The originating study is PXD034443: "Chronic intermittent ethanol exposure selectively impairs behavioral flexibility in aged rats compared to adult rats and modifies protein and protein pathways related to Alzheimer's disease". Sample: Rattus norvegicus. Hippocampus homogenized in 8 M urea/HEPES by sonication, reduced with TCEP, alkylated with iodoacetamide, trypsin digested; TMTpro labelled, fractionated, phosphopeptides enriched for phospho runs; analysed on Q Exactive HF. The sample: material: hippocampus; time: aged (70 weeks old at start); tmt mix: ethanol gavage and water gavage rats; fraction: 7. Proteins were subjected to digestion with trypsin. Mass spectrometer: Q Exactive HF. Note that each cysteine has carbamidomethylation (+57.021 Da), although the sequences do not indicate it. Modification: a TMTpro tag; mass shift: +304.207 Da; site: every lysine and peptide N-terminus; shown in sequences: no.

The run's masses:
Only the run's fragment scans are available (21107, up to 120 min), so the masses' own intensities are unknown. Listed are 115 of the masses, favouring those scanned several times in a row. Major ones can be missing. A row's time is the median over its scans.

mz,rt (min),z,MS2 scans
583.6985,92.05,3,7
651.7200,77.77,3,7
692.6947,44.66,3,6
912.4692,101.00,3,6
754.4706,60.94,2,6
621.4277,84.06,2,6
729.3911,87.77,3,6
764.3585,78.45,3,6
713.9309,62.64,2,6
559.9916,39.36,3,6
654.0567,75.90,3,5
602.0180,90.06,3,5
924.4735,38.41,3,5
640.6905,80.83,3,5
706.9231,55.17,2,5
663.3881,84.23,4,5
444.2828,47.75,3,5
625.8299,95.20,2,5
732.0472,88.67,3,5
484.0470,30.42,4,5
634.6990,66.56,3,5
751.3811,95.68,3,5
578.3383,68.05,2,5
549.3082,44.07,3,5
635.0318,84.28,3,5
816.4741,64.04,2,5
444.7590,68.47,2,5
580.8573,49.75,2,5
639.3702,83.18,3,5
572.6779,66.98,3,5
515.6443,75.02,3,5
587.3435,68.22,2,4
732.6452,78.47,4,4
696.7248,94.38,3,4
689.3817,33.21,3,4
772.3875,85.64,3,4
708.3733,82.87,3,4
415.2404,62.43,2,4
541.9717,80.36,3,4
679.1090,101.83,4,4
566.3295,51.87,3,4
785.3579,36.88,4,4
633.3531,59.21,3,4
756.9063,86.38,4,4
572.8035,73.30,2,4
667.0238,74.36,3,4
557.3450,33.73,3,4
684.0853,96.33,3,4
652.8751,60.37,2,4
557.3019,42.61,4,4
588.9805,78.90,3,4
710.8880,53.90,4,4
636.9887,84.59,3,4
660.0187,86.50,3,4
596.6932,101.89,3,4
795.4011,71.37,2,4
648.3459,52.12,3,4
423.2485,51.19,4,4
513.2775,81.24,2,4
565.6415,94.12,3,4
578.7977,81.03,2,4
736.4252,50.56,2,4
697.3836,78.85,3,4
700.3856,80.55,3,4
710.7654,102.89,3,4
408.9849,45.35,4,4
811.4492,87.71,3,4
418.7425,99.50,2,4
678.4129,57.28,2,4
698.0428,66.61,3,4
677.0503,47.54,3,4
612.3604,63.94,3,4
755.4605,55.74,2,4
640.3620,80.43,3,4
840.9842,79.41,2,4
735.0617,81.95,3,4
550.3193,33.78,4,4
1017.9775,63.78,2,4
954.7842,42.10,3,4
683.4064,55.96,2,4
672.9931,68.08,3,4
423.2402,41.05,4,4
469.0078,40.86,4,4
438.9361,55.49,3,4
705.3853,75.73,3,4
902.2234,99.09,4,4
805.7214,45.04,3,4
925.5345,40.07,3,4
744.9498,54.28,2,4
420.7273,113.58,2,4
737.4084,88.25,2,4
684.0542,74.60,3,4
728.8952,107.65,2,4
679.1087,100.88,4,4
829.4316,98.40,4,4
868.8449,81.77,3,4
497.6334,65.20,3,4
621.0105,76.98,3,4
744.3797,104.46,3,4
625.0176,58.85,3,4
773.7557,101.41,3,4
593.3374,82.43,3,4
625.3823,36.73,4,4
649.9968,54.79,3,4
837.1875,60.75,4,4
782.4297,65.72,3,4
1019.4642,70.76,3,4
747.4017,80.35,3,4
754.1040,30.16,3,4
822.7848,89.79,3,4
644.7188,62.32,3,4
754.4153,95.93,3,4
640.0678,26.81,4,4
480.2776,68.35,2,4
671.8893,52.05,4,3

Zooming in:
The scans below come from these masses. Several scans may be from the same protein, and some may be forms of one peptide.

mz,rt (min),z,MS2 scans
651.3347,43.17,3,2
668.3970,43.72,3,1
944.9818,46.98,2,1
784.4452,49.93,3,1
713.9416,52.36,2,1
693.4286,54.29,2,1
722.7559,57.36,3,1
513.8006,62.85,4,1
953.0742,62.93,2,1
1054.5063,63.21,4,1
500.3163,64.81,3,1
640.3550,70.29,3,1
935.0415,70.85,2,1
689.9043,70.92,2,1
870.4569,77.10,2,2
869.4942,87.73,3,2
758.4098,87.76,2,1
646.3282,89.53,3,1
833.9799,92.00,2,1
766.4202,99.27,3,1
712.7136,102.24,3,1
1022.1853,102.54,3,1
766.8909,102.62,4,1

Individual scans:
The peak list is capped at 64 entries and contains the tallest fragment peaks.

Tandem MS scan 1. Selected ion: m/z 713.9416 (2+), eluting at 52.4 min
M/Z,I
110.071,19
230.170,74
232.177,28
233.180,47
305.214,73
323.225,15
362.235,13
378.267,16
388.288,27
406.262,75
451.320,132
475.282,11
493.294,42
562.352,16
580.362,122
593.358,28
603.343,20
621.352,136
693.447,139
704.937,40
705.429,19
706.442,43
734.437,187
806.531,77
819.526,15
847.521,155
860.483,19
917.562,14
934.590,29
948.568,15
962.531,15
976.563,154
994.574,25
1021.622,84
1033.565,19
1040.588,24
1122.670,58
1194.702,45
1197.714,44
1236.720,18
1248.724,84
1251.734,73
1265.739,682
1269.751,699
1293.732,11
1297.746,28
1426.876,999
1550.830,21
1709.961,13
Ion assignments:
ion	m/z
y1+ +K	451.320
y2+ +E	580.362
y3+ +L	693.447
y4+ +L	806.531
y5+ +Q	934.590
y6+ +S	1021.622
b1+ +T	406.262
b2+ +S	493.294
b3+ +Q	621.352
b4+ +L	734.437
b5+ +L	847.521
b6+ +E	976.563
y2-H2O+	562.352
y5-NH3+	917.562
b2-H2O+	475.282
b3-H2O+	603.343
a1+	378.267
a3+	593.358
a4+	706.442
a5+	819.526
a6+	948.568
precursor-H2O++	704.937
precursor-NH3++	705.429
precursor+	1426.876
whole tag	305.214
Sequence: TSQLLEK (confidence 99%)

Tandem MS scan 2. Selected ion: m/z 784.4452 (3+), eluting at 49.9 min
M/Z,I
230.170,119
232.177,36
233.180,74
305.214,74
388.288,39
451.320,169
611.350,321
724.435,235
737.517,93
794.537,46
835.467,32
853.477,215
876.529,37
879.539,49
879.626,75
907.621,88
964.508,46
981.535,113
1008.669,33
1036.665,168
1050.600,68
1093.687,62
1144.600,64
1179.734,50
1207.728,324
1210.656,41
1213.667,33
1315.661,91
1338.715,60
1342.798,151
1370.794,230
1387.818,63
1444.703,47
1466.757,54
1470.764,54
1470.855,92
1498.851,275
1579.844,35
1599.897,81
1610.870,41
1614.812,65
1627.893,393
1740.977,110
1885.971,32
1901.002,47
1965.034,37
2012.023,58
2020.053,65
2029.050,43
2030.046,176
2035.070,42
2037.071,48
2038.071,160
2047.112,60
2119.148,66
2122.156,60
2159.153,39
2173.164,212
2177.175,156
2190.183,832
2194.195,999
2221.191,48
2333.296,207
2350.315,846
Ion assignments:
ion	m/z
y1+ +K	451.320
y2+ +C	611.350
y3+ +L	724.435
y4+ +E	853.477
y5+ +Q	981.535
y6+ +Y	1144.600
y8+ +GN	1315.661
y9+ +E	1444.703
y11+ +GI	1614.812
b1+ +K	737.517
b2+ +G	794.537
b3+ +I	907.621
b4+ +E	1036.665
b5+ +G	1093.687
b6+ +N	1207.728
b7+ +Y	1370.794
b8+ +Q	1498.851
b9+ +E	1627.893
b10+ +L	1740.977
b11+ +C	1901.002
y4-H2O+	835.467
y5-NH3+	964.508
b9-NH3+	1610.870
a3+	879.626
a4+	1008.669
a6+	1179.734
a7+	1342.798
a8+	1470.855
a9+	1599.897
whole tag	305.214
Sequence: KGIEGNYQELCK (confidence 99%)

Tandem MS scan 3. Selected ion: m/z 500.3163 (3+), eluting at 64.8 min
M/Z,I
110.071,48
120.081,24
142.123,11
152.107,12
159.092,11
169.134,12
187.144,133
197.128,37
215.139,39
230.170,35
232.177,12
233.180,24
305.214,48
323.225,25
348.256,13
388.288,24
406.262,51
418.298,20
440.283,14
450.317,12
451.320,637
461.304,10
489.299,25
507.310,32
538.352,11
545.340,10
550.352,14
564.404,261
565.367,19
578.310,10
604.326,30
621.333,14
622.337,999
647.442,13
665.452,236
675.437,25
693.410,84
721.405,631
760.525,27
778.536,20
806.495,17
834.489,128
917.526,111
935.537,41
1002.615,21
Ion assignments:
ion	m/z
y1+ +K	451.320
y2+ +I	564.404
y3+ +T	665.452
y4+ +L	778.536
b1+ +T	406.262
b2+ +T	507.310
b3+ +D	622.337
b4+ +V	721.405
b5+ +L	834.489
b6+ +T	935.537
y3-H2O+	647.442
y4-H2O+	760.525
b2-H2O+	489.299
b3-H2O+	604.326
b6-H2O+	917.526
a4+	693.410
a5+	806.495
LT-CO internal	187.144
LT-H2O internal	197.128
LT internal	215.139
whole tag	305.214
Sequence: TTDVLTIK (confidence 99%)

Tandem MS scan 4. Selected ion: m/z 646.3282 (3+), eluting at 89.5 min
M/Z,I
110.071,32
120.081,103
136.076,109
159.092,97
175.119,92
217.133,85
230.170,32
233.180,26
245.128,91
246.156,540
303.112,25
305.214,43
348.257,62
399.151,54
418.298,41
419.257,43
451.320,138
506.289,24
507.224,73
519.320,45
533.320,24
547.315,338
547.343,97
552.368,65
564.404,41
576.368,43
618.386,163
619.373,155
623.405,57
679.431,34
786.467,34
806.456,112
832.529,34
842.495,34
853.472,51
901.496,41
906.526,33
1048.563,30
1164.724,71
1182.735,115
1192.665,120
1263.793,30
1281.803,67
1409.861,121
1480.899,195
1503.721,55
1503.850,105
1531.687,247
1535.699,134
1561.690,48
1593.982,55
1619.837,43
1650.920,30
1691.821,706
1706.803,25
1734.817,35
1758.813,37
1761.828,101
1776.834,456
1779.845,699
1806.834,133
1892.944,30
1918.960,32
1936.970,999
Ion assignments: no assignments
Sequence: unidentified

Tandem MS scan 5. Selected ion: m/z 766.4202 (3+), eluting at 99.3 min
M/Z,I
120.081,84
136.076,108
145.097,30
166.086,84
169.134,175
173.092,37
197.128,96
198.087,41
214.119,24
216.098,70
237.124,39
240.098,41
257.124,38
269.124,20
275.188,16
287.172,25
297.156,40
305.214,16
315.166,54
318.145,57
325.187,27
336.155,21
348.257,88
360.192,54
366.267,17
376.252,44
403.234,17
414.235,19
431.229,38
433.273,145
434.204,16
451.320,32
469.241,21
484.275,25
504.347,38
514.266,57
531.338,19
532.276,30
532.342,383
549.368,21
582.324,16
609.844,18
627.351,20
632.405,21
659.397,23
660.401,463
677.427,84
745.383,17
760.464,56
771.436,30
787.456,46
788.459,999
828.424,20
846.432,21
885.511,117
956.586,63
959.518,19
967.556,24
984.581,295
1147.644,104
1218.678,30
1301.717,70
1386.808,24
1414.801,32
Ion assignments:
ion	m/z
y1+ +F	166.086
y2+ +A	237.124
b1+ +A	376.252
b2+ +G	433.273
b3+ +V	532.342
b4+ +Q	660.401
b5+ +Q	788.459
b6+ +P	885.511
b7+ +V	984.581
b8+ +Y	1147.644
b9+ +A	1218.678
y4-H2O+	434.204
b5-NH3+	771.436
b7-NH3+	967.556
b10-H2O+	1301.717
b11-H2O+	1414.801
a1+	348.257
a3+	504.347
a4+	632.405
a5+	760.464
a7+	956.586
AT-CO internal	145.097
PV-CO internal	169.134
AT internal	173.092
PV internal	197.128
NT-H2O internal	198.087
VN internal	214.119
NT internal	216.098
QQ internal	257.124
VNT-H2O internal	297.156
VNT internal	315.166
YAT-H2O internal	318.145
QPV internal	325.187
YAT internal	336.155
PVY internal	360.192
PVYA internal	431.229
PVYAT internal	532.276
F immonium	120.081
Y immonium	136.076
whole tag	305.214
Sequence: AGVQQPVYATIGSGIVNTAF (confidence 99%)

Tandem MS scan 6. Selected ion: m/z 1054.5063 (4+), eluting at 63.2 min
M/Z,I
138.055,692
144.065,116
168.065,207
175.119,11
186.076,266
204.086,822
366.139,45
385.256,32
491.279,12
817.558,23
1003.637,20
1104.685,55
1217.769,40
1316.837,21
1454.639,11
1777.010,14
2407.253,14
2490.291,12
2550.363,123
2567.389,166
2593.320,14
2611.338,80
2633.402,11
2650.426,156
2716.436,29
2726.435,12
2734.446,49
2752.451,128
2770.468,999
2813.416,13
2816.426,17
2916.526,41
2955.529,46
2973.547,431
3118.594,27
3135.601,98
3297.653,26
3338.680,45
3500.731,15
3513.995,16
Ion assignments:
ion	m/z
y1+ +R	175.119
y3+ +PL	385.256
y4+ +K	817.558
y5+ +W	1003.637
y6+ +T	1104.685
y7+ +I	1217.769
y8+ +V	1316.837
y12+	1777.010
b2+ +GE	491.279
ox HexNAc fragment	138.055
ox HexNAc fragment	144.065
ox HexNAc-2H2O	168.065
ox HexNAc-H2O	186.076
ox HexNAc	204.086
ox HexHexNAc	366.139
Y0+	2567.389
Y1+	2770.468
Y1+Fuc+	2916.526
Y2+	2973.547
Y3+	3135.601
Y4+	3297.653
Sequence: GEGN(HexNAc5Hex3Fuc1)ETNNMVITWKPLR (confidence 90%)

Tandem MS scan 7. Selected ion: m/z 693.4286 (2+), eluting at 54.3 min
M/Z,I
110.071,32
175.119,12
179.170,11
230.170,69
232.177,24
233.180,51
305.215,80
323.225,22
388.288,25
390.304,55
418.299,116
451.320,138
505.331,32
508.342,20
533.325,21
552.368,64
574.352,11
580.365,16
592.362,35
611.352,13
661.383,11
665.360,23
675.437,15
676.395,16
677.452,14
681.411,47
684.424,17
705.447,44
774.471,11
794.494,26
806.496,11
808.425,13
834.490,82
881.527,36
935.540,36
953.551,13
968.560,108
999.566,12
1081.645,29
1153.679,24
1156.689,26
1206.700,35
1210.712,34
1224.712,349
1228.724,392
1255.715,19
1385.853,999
Ion assignments:
ion	m/z
y1+ +K	451.320
y2+ +T	552.368
y3+ +E	681.411
y4+ +L	794.494
y5+ +S	881.527
y6+ +S	968.560
b1+ +I	418.299
b2+ +S	505.331
b3+ +S	592.362
b4+ +L	705.447
b5+ +E	834.490
b6+ +T	935.540
b3-H2O+	574.352
a1+	390.304
a4+	677.452
a5+	806.496
precursor-H2O++	684.424
precursor+	1385.853
whole tag	305.215
Sequence: ISSLETK (confidence 99%)

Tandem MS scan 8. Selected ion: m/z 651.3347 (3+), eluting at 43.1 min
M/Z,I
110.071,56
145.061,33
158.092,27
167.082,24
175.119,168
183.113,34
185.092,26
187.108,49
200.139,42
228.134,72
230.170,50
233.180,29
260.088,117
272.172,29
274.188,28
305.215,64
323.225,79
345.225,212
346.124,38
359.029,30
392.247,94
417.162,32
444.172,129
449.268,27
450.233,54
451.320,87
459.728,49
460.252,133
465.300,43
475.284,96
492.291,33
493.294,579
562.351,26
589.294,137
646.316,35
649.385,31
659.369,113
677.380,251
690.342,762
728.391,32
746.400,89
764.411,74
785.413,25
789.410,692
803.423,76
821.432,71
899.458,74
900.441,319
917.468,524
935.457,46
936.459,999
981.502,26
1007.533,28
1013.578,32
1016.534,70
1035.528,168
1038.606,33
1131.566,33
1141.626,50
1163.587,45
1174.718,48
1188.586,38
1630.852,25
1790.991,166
Ion assignments:
ion	m/z
y1+ +R	175.119
y2+ +V	274.188
y3+ +A	345.225
y4+ +D	460.252
y5+ +E	589.294
y6+ +T	690.342
y7+ +V	789.410
y8+ +Q	917.468
y9+ +V	1016.534
y10+ +D	1131.566
y11+ +G	1188.586
b1+ +S	392.247
b2+ +T	493.294
b4+ +PS	677.380
b5+ +S	764.411
b6+ +G	821.432
b7+ +D	936.459
b8+ +V	1035.528
b9+ +Q	1163.587
y1-NH3+	158.092
y8-H2O+	899.458
y8-NH3+	900.441
y8-H2O++	450.233
b2-H2O+	475.284
b4-H2O+	659.369
b5-H2O+	746.400
b6-H2O+	803.423
a2+	465.300
a3+	562.351
a4+	649.385
a8+	1007.533
SG internal	145.061
PS-H2O internal	167.082
PS internal	185.092
VQ-CO internal	200.139
VQ internal	228.134
SGD internal	260.088
TED internal	346.124
TEDA internal	417.162
PSSGD internal	444.172
whole tag	305.215
Sequence: STPSSGDVQVTEDAVR (confidence 99%)

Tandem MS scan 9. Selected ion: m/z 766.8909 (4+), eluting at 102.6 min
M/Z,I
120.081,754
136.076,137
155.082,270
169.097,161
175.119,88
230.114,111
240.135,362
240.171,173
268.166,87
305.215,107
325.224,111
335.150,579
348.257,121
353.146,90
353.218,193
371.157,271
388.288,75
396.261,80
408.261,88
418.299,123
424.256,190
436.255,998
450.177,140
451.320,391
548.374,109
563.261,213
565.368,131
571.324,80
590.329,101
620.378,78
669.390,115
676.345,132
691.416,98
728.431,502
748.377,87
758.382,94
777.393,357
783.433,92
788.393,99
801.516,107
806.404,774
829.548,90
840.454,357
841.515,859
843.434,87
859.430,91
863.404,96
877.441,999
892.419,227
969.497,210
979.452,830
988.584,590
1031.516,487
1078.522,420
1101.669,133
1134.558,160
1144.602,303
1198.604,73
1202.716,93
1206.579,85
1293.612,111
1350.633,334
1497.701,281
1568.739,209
Ion assignments:
ion	m/z
y1+ +R	175.119
y2+ +C	335.150
y3+ +D	450.177
y4+ +L	563.261
y5+ +L	676.345
y6+ +T	777.393
y7+ +D	892.419
y8+ +S	979.452
y9+ +V	1078.522
y10+ +Q	1206.579
y11+ +S	1293.612
y12+ +G	1350.633
y13+ +F	1497.701
y14+ +A	1568.739
b1+ +M	436.255
b3+ +PG	590.329
b5+ +TD	806.404
b6+ +A	877.441
b8+ +PG	1031.516
b9+ +I	1144.602
b5-H2O+	788.393
b6-H2O+	859.430
a1+	408.261
PG internal	155.082
AP internal	169.097
PAA internal	240.135
PGI internal	268.166
IPAA internal	353.218
PGTD internal	371.157
PAALA internal	424.256
PAALAF internal	571.324
F immonium	120.081
whole tag	305.215
Sequence: MPGTDAPGIPAALAFGSQVSDTLLDCR (confidence 99%)

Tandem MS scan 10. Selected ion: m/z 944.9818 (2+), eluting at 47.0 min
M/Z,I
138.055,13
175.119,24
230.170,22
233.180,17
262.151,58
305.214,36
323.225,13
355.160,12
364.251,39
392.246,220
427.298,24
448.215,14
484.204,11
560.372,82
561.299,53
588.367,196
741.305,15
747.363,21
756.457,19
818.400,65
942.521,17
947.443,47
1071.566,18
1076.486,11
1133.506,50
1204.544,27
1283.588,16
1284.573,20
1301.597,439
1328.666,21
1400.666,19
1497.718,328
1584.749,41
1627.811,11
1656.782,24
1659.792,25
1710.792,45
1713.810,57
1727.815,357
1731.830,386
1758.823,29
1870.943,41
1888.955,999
Ion assignments:
ion	m/z
y1+ +R	175.119
y2+ +S	262.151
y4+ +GE	448.215
y5+ +L	561.299
y7+ +GE	747.363
y8+ +A	818.400
y9+ +E	947.443
y10+ +E	1076.486
y11+ +G	1133.506
y12+ +A	1204.544
y13+ +P	1301.597
y14+ +V	1400.666
y15+ +P	1497.718
b1+ +S	392.246
b3+ +PV	588.367
b5+ +PA	756.457
b7+ +GE	942.521
b8+ +E	1071.566
b11+ +AGE	1328.666
b14+ +LGE	1627.811
y13-H2O+	1283.588
y13-NH3+	1284.573
a1+	364.251
a3+	560.372
precursor+	1888.955
PAGE internal	355.160
PAGEE internal	484.204
whole tag	305.214
Sequence: SPVPAGEEAGELGESR (confidence 99%)

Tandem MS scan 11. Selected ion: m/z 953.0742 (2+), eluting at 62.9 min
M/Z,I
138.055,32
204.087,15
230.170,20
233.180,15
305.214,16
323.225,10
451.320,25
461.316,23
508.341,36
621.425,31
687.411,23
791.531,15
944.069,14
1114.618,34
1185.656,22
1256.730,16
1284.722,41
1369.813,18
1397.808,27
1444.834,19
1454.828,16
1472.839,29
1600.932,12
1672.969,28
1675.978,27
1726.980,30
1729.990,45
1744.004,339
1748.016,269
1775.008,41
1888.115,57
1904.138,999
Ion assignments:
ion	m/z
y1+ +K	451.320
y2+ +G	508.341
y3+ +L	621.425
y5+ +AV	791.531
y11+	1444.834
b1+ +R	461.316
b3+ +PE	687.411
b7+	1114.618
b8+ +A	1185.656
b9+ +V	1284.722
b10+ +L	1397.808
b11+ +G	1454.828
a9+	1256.730
a10+	1369.813
precursor-H2O++	944.069
whole tag	305.214
Sequence: RPEQAVEAVLGK (confidence 90%)

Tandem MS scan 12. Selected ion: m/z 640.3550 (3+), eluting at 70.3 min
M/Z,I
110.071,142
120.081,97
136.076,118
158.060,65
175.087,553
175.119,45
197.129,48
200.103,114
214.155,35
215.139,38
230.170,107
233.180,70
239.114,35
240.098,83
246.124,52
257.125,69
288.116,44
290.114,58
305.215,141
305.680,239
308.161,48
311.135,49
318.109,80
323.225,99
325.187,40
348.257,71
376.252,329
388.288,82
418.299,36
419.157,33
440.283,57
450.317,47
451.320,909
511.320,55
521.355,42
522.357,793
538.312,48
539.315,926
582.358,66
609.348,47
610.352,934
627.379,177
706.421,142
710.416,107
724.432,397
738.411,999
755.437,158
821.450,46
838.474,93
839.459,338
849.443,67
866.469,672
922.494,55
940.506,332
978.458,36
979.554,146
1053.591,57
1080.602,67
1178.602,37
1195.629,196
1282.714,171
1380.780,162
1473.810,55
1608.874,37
Ion assignments:
ion	m/z
y1+ +K	451.320
y2+ +A	522.357
y3+ +W(ox)	724.432
y4+ +D	839.459
y5+ +T	940.506
y6+ +L	1053.591
b1+ +A	376.252
b2+ +Y	539.315
b3+ +A	610.352
b4+ +Q	738.411
b5+ +Q	866.469
b6+ +L	979.554
b7+ +T	1080.602
b8+ +D	1195.629
y3-H2O+	706.421
y4-H2O+	821.450
y5-H2O+	922.494
b5-NH3+	849.443
b8-NH3+	1178.602
a1+	348.257
a2+	511.320
a3+	582.358
a4+	710.416
a5+	838.474
LT-H2O internal	197.129
AQ internal	200.103
LT internal	215.139
QQ internal	257.125
DW(ox)-CO internal	290.114
DW(ox) internal	318.109
TDW(ox) internal	419.157
Y immonium	136.076
whole tag	305.215
Sequence: AYAQQLTDW(ox)AK (confidence 90%)

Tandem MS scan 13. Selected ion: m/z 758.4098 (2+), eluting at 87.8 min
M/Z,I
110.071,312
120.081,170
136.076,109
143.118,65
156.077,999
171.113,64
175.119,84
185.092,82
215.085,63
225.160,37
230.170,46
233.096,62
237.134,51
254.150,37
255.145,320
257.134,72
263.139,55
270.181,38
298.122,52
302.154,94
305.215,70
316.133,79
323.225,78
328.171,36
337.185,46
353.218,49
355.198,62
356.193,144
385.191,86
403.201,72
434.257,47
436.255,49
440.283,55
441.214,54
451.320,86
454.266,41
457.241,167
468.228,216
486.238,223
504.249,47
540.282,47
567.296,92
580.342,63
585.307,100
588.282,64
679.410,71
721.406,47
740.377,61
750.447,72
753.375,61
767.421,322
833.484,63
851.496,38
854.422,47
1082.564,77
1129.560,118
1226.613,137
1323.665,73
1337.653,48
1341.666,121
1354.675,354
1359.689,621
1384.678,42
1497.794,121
Ion assignments: no assignments
Sequence: no peptide assigned

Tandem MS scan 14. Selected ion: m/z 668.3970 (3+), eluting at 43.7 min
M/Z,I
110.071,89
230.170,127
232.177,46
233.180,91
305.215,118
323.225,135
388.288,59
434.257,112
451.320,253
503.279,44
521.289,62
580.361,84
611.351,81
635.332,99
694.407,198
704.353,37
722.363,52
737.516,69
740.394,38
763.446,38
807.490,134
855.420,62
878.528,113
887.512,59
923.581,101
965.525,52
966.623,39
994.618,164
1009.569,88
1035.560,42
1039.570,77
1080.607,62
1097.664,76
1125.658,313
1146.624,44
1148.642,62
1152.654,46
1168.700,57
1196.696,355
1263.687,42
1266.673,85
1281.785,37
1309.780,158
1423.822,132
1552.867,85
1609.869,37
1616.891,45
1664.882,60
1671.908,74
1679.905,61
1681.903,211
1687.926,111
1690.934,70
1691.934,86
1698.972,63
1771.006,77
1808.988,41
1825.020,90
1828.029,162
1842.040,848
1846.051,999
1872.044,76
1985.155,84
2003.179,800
Ion assignments:
ion	m/z
y1+ +K	451.320
y2+ +E	580.361
y3+ +N	694.407
y4+ +L	807.490
y5+ +A	878.528
y6+ +M	1009.569
y7+ +A	1080.607
y9+ +GE	1266.673
b1+ +K	737.516
b3+ +GE	923.581
b4+ +A	994.618
b5+ +M	1125.658
b6+ +A	1196.696
b7+ +L	1309.780
b8+ +N	1423.822
b9+ +E	1552.867
a4+	966.623
a5+	1097.664
a6+	1168.700
a7+	1281.785
precursor+	2003.179
whole tag	305.215
Sequence: KGEAMALNEK (confidence 99%)

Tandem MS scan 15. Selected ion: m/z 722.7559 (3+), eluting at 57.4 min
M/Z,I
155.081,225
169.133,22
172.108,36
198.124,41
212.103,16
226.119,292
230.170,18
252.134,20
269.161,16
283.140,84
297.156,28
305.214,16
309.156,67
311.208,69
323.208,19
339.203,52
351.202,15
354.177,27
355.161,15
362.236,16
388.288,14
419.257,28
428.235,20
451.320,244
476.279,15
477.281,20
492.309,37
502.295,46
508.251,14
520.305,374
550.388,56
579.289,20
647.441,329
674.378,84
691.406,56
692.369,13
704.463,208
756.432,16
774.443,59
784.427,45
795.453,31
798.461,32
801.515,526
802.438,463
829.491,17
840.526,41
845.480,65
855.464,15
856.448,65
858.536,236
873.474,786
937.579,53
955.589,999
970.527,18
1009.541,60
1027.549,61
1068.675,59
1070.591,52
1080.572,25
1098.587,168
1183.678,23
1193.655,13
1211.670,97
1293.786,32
Ion assignments:
ion	m/z
y1+ +K	451.320
y2+ +V	550.388
y3+ +P	647.441
y4+ +G	704.463
y5+ +P	801.515
y6+ +G	858.536
y7+ +P	955.589
y8+ +L	1068.675
y11+ +PGA	1293.786
b1+ +G	362.236
b2+ +G	419.257
b3+ +T	520.305
b5+ +PG	674.378
b6+ +Q	802.438
b7+ +A	873.474
b8+ +P	970.527
b9+ +G	1027.549
b10+ +A	1098.587
b11+ +L	1211.670
b3-H2O+	502.295
b6-H2O+	784.427
b7-H2O+	855.464
b7-NH3+	856.448
b9-H2O+	1009.541
b10-H2O+	1080.572
b11-H2O+	1193.655
a3+	492.309
a6+	774.443
a7+	845.480
a10+	1070.591
a11+	1183.678
PG internal	155.081
GPG internal	212.103
APG internal	226.119
PGP internal	252.134
PGQ internal	283.140
QAP internal	297.156
PGPG internal	309.156
PGAL internal	339.203
PGPV internal	351.202
PGQA internal	354.177
PGQAPG internal	508.251
whole tag	305.214
Sequence: GGTPGQAPGALPGPGPVK (confidence 99%)

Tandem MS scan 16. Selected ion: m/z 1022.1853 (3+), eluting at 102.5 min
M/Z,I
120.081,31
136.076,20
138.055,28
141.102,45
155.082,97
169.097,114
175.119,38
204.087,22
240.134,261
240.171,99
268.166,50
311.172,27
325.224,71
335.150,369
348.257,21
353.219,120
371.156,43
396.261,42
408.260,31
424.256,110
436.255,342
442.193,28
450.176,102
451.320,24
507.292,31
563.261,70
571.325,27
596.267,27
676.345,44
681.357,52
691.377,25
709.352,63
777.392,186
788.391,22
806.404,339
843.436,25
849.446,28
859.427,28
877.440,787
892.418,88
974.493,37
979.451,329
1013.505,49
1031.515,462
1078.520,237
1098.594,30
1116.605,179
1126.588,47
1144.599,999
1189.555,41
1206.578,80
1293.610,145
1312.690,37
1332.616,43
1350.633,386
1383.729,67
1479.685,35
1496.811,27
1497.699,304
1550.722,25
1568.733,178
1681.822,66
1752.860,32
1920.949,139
The same neutral mass as scan 9, at another charge and at about the same time. Shared peaks include that scan's y7+, y8+, y9+, y10+, y11+, y12+, y13+ and y14+.
Ion assignments:
ion	m/z
y1+ +R	175.119
y2+ +C	335.150
y3+ +D	450.176
y4+ +L	563.261
y5+ +L	676.345
y6+ +T	777.392
y7+ +D	892.418
y8+ +S	979.451
y9+ +V	1078.520
y10+ +Q	1206.578
y11+ +S	1293.610
y12+ +G	1350.633
y13+ +F	1497.699
y14+ +A	1568.733
y15+ +L	1681.822
y16+ +A	1752.860
y18+ +PA	1920.949
b1+ +M	436.255
b4+ +PGT	691.377
b5+ +D	806.404
b6+ +A	877.440
b7+ +P	974.493
b8+ +G	1031.515
b9+ +I	1144.599
b11+ +PA	1312.690
b12+ +A	1383.729
b13+ +L	1496.811
y10-NH3+	1189.555
y12-H2O+	1332.616
y13-H2O+	1479.685
y14-H2O+	1550.722
b5-H2O+	788.391
b6-H2O+	859.427
b8-H2O+	1013.505
b9-H2O+	1126.588
a1+	408.260
a6+	849.446
a9+	1116.605
AP-CO internal	141.102
PG internal	155.082
AP internal	169.097
PAA internal	240.134
PGI internal	268.166
IPAA internal	353.219
PGTD internal	371.156
PAALA internal	424.256
PGTDA internal	442.193
PGIPAA internal	507.292
PAALAF internal	571.325
F immonium	120.081
Sequence: MPGTDAPGIPAALAFGSQVSDTLLDCR (confidence 99%)

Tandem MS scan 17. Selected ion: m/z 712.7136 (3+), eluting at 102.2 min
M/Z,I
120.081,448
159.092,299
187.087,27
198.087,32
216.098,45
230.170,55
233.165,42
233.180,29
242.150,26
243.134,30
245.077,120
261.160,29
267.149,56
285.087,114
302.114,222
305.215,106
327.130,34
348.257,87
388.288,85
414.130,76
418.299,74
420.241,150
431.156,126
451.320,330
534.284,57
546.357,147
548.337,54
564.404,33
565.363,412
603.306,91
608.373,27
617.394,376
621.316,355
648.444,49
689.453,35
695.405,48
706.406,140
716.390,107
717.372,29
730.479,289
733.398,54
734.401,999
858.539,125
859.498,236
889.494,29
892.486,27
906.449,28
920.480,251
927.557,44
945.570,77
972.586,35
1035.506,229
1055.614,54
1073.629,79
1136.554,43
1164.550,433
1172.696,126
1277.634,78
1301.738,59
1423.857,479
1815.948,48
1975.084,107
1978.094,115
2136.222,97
Ion assignments:
ion	m/z
y1+ +K	451.320
y2+ +N	565.363
y4+ +FF	859.498
y5+ +L	972.586
b1+ +N(deam)	420.241
b2+ +N	534.284
b3+ +S	621.316
b4+ +I	734.401
b5+ +W	920.480
b6+ +D	1035.506
b7+ +E	1164.550
b8+ +L	1277.634
y2-NH3+	548.337
y3-NH3+	695.405
b3-H2O+	603.306
b4-H2O+	716.390
b4-NH3+	717.372
a4+	706.406
a5+	892.486
a7+	1136.554
LF-CO internal	233.165
EL internal	243.134
DE internal	245.077
LF internal	261.160
WD internal	302.114
WDE internal	431.156
F immonium	120.081
W immonium	159.092
whole tag	305.215
Sequence: N(deam)NSIWDELFFNK (confidence 98%)

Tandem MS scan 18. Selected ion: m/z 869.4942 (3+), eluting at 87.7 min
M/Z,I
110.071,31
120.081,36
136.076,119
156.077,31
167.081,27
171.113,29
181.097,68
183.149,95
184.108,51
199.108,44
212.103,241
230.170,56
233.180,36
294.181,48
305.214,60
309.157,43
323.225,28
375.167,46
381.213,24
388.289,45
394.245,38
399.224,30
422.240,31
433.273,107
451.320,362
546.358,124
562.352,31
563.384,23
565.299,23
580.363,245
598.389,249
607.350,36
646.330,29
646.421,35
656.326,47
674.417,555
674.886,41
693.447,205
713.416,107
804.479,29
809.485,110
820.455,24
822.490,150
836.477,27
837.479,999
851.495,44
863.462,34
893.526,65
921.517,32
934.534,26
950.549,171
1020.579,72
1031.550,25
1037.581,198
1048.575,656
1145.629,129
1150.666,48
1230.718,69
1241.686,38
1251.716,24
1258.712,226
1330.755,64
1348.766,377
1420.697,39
Ion assignments:
ion	m/z
y1+ +K	451.320
y2+ +E	580.363
y3+ +L	693.447
y4+ +E	822.490
y5+ +A	893.526
y6+ +G	950.549
y7+ +S	1037.581
y8+ +L	1150.666
y9+ +T	1251.716
y10+ +P	1348.766
y10++	674.886
b1+ +Q	433.273
b2+ +L	546.358
b3+ +Q	674.417
b4+ +Y	837.479
b5+ +P	934.534
b6+ +N	1048.575
b7+ +P	1145.629
b8+ +L	1258.712
y2-H2O+	562.352
y4-H2O+	804.479
y10-H2O+	1330.755
b4-NH3+	820.455
b6-NH3+	1031.550
b8-NH3+	1241.686
a3+	646.421
a4+	809.485
a6+	1020.579
a8+	1230.718
PT-CO internal	171.113
PT-H2O internal	181.097
PN-CO internal	184.108
PT internal	199.108
PN internal	212.103
PNP internal	309.157
YPN internal	375.167
PTLS internal	399.224
PNPL internal	422.240
Y immonium	136.076
whole tag	305.214
Sequence: QLQYPNPLPTLSGAELEK (confidence 99%)

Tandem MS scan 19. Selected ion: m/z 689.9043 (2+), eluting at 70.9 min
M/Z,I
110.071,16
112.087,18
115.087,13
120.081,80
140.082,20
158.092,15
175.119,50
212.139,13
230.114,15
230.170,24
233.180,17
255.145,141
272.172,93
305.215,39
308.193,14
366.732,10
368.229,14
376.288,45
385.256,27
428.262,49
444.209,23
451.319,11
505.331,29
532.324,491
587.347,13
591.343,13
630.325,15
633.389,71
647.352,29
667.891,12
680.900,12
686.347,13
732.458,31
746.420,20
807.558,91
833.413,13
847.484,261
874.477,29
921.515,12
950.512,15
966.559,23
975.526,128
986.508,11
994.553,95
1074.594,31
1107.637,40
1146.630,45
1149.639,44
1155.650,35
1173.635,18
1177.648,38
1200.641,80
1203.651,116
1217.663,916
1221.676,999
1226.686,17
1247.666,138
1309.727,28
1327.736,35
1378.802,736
Ion assignments:
ion	m/z
y1+ +R	175.119
y2+ +P	272.172
y3+ +L	385.256
y4+ +F	532.324
y5+ +D	647.352
y6+ +V	746.420
y7+ +Q	874.477
y8+ +T	975.526
b2+ +VT	505.331
b3+ +Q	633.389
b4+ +V	732.458
b5+ +D	847.484
b6+ +F	994.553
b7+ +L	1107.637
y1-NH3+	158.092
y2-NH3+	255.145
y3-NH3+	368.229
y5-NH3+	630.325
a1+	376.288
a6+	966.559
precursor-H2O++	680.900
precursor+	1378.802
TQVD internal	444.209
R-NH3 immonium	112.087
F immonium	120.081
whole tag	305.215
Sequence: VTQVDFLPR (confidence 99%)

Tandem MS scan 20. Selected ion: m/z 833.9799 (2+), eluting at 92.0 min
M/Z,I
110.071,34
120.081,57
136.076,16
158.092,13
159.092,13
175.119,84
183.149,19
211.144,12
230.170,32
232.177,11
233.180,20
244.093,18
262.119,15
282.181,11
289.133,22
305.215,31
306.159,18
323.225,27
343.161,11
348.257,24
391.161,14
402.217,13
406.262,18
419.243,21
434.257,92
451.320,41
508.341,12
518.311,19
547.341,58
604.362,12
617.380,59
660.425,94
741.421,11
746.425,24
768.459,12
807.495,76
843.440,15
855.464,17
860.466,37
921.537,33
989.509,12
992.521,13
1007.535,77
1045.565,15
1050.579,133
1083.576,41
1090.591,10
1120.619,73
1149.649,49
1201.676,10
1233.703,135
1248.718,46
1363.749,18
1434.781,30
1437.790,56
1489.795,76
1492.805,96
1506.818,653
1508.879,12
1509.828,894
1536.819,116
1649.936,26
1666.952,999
Ion assignments:
ion	m/z
y1+ +R	175.119
y2+ +M	306.159
y3+ +I	419.243
y4+ +V	518.311
y5+ +V	617.380
y6+ +E	746.425
y7+ +N	860.466
y8+ +F	1007.535
y9+ +L	1120.619
y10+ +L	1233.703
b1+ +E	434.257
b2+ +L	547.341
b3+ +L	660.425
b4+ +F	807.495
b5+ +N	921.537
b6+ +E	1050.579
b7+ +V	1149.649
b8+ +V	1248.718
y1-NH3+	158.092
y2-NH3+	289.133
y3-NH3+	402.217
y7-NH3+	843.440
a1+	406.262
precursor+	1666.952
NEV internal	343.161
FNE internal	391.161
F immonium	120.081
whole tag	305.215
Sequence: ELLFNEVVIMR (confidence 99%)

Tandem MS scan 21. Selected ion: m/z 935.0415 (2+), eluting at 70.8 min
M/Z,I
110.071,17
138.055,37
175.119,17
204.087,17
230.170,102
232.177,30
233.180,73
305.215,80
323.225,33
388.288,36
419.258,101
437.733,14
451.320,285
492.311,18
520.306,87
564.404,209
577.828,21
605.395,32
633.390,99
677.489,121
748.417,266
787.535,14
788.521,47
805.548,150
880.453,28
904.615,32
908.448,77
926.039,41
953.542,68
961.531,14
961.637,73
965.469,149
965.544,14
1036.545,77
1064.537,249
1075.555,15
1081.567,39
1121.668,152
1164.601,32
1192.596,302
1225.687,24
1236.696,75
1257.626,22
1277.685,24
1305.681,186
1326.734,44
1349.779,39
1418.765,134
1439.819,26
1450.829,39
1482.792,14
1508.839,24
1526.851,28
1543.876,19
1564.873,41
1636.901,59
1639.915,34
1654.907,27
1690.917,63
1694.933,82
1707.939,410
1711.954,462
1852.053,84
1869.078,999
Ion assignments:
ion	m/z
y1+ +K	451.320
y2+ +L	564.404
y3+ +I	677.489
y4+ +Q	805.548
y5+ +V	904.615
y6+ +G	961.637
y7+ +C	1121.668
y8+ +D	1236.696
y9+ +L	1349.779
y10+ +T	1450.829
b1+ +N	419.258
b2+ +T	520.306
b3+ +L	633.390
b4+ +D	748.417
b5+ +C	908.448
b6+ +G	965.469
b7+ +V	1064.537
b8+ +Q	1192.596
b9+ +I	1305.681
b10+ +L	1418.765
y4-H2O+	787.535
y4-NH3+	788.521
a2+	492.311
a3+	605.395
a5+	880.453
a7+	1036.545
a8+	1164.601
a9+	1277.685
precursor-H2O++	926.039
precursor+	1869.078
whole tag	305.215
Sequence: NTLDCGVQILK (confidence 99%)

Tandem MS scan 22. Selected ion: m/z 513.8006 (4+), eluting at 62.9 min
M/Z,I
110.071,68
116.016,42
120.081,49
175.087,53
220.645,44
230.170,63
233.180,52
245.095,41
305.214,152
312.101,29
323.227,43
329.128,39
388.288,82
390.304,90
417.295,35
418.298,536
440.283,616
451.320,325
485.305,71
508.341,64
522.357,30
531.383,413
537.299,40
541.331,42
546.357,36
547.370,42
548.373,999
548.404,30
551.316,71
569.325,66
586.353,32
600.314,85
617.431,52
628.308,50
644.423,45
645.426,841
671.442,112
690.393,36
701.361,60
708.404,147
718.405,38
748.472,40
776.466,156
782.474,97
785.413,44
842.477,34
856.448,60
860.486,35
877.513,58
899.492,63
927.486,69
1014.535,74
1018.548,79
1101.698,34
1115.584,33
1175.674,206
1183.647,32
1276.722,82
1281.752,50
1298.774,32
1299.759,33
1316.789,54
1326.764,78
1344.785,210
Ion assignments:
ion	m/z
y1+ +K	451.320
y2+ +P	548.373
y9+	1276.722
b3+ +VIQ	645.426
b4+ +M	776.466
a3+	617.431
a4+	748.472
F immonium	120.081
whole tag	305.214
Sequence: VIQMVPEFAANPK (confidence 85%)

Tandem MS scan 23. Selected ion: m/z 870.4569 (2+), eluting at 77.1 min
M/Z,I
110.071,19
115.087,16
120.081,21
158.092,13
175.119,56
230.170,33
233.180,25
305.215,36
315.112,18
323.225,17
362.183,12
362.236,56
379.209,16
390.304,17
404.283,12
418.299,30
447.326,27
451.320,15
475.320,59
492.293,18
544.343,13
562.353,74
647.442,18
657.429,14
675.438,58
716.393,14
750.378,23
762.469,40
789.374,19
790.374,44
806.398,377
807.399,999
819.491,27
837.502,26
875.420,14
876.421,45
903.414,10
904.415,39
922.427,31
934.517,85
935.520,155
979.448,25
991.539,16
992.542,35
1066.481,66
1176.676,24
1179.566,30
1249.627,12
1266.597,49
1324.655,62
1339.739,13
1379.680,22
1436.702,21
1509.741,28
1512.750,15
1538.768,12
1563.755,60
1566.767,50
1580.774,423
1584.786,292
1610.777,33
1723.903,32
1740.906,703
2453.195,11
Ion assignments:
ion	m/z
y1+ +R	175.119
y3+ +GF	379.209
y4+ +L	492.293
y7+ +GPC	806.398
b1+ +G	362.236
b2+ +L	475.320
b3+ +S	562.353
b4+ +I	675.438
b5+ +S	762.469
b6+ +G	819.491
b7+ +N(deam)	934.517
b8+ +G	991.539
y1-NH3+	158.092
y3-NH3+	362.183
y7-NH3+	789.374
b3-H2O+	544.343
b4-H2O+	657.429
a2+	447.326
a4+	647.442
GPC internal	315.112
F immonium	120.081
whole tag	305.215
Sequence: GLSISGN(deam)GPCLGFR (confidence 99%)

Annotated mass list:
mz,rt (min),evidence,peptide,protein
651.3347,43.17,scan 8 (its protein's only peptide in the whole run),STPSSGDVQVTEDAVR,Gtf2f1 (rests on one peptide)
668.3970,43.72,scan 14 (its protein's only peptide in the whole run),KGEAMALNEK,Grk6 (or a close relative) (rests on one peptide)
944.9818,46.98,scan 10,SPVPAGEEAGELGESR,Vps39
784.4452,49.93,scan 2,KGIEGNYQELCK,Acsl6
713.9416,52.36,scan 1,TSQLLEK,Dctn1
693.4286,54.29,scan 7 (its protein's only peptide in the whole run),ISSLETK,Ccdc91 (rests on one peptide)
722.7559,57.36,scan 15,GGTPGQAPGALPGPGPVK,Dctn1
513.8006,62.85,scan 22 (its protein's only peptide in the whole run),VIQMVPEFAANPK,Tnfrsf17 (rests on one peptide)
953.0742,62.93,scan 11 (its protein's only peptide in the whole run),RPEQAVEAVLGK,Llgl1 (rests on one peptide)
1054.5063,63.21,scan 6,GEGN(HexNAc5Hex3Fuc1)ETNNMVITWKPLR,Neural cell adhesion molecule L1 (A6KRU7)
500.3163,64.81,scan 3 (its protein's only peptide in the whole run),TTDVLTIK,Mrps35 (rests on one peptide)
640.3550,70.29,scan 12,AYAQQLTDW(ox)AK,Pacsin1
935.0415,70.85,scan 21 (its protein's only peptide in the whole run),NTLDCGVQILK,Slc25a1 (rests on one peptide)
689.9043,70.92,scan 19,VTQVDFLPR,Dynein cytoplasmic 1 intermediate chain 1D (A0A173DW41)
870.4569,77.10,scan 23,GLSISGN(deam)GPCLGFR,Acsl6
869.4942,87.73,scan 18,QLQYPNPLPTLSGAELEK,Vps39
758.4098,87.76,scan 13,unknown,-
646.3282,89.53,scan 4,unknown,-
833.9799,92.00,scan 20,ELLFNEVVIMR,Pak5
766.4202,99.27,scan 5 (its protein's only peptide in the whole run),AGVQQPVYATIGSGIVNTAF,Slc2a1 (rests on one peptide)
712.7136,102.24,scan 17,N(deam)NSIWDELFFNK,Acsl6
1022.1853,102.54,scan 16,MPGTDAPGIPAALAFGSQVSDTLLDCR,Dctn1
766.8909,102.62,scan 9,MPGTDAPGIPAALAFGSQVSDTLLDCR,Dctn1

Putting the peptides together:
- Scans 1, 9, 15 and 16: 3 peptides of Dynactin subunit 1 (Dctn1, P28023). These scans cover residues 804-830, 1070-1087 and 1154-1160 of its 1280 residues.
- Scans 2, 17 and 23: 3 peptides of Long-chain-fatty-acid--CoA ligase 6 (Acsl6, P33124). These scans cover residues 99-112, 408-419 and 615-626 of its 697 residues.
- Scans 10 and 18: 2 peptides of VPS39 subunit of HOPS complex (Vps39, A0A0G2KA50). These scans cover residues 392-409 and 644-659 of its 884 residues.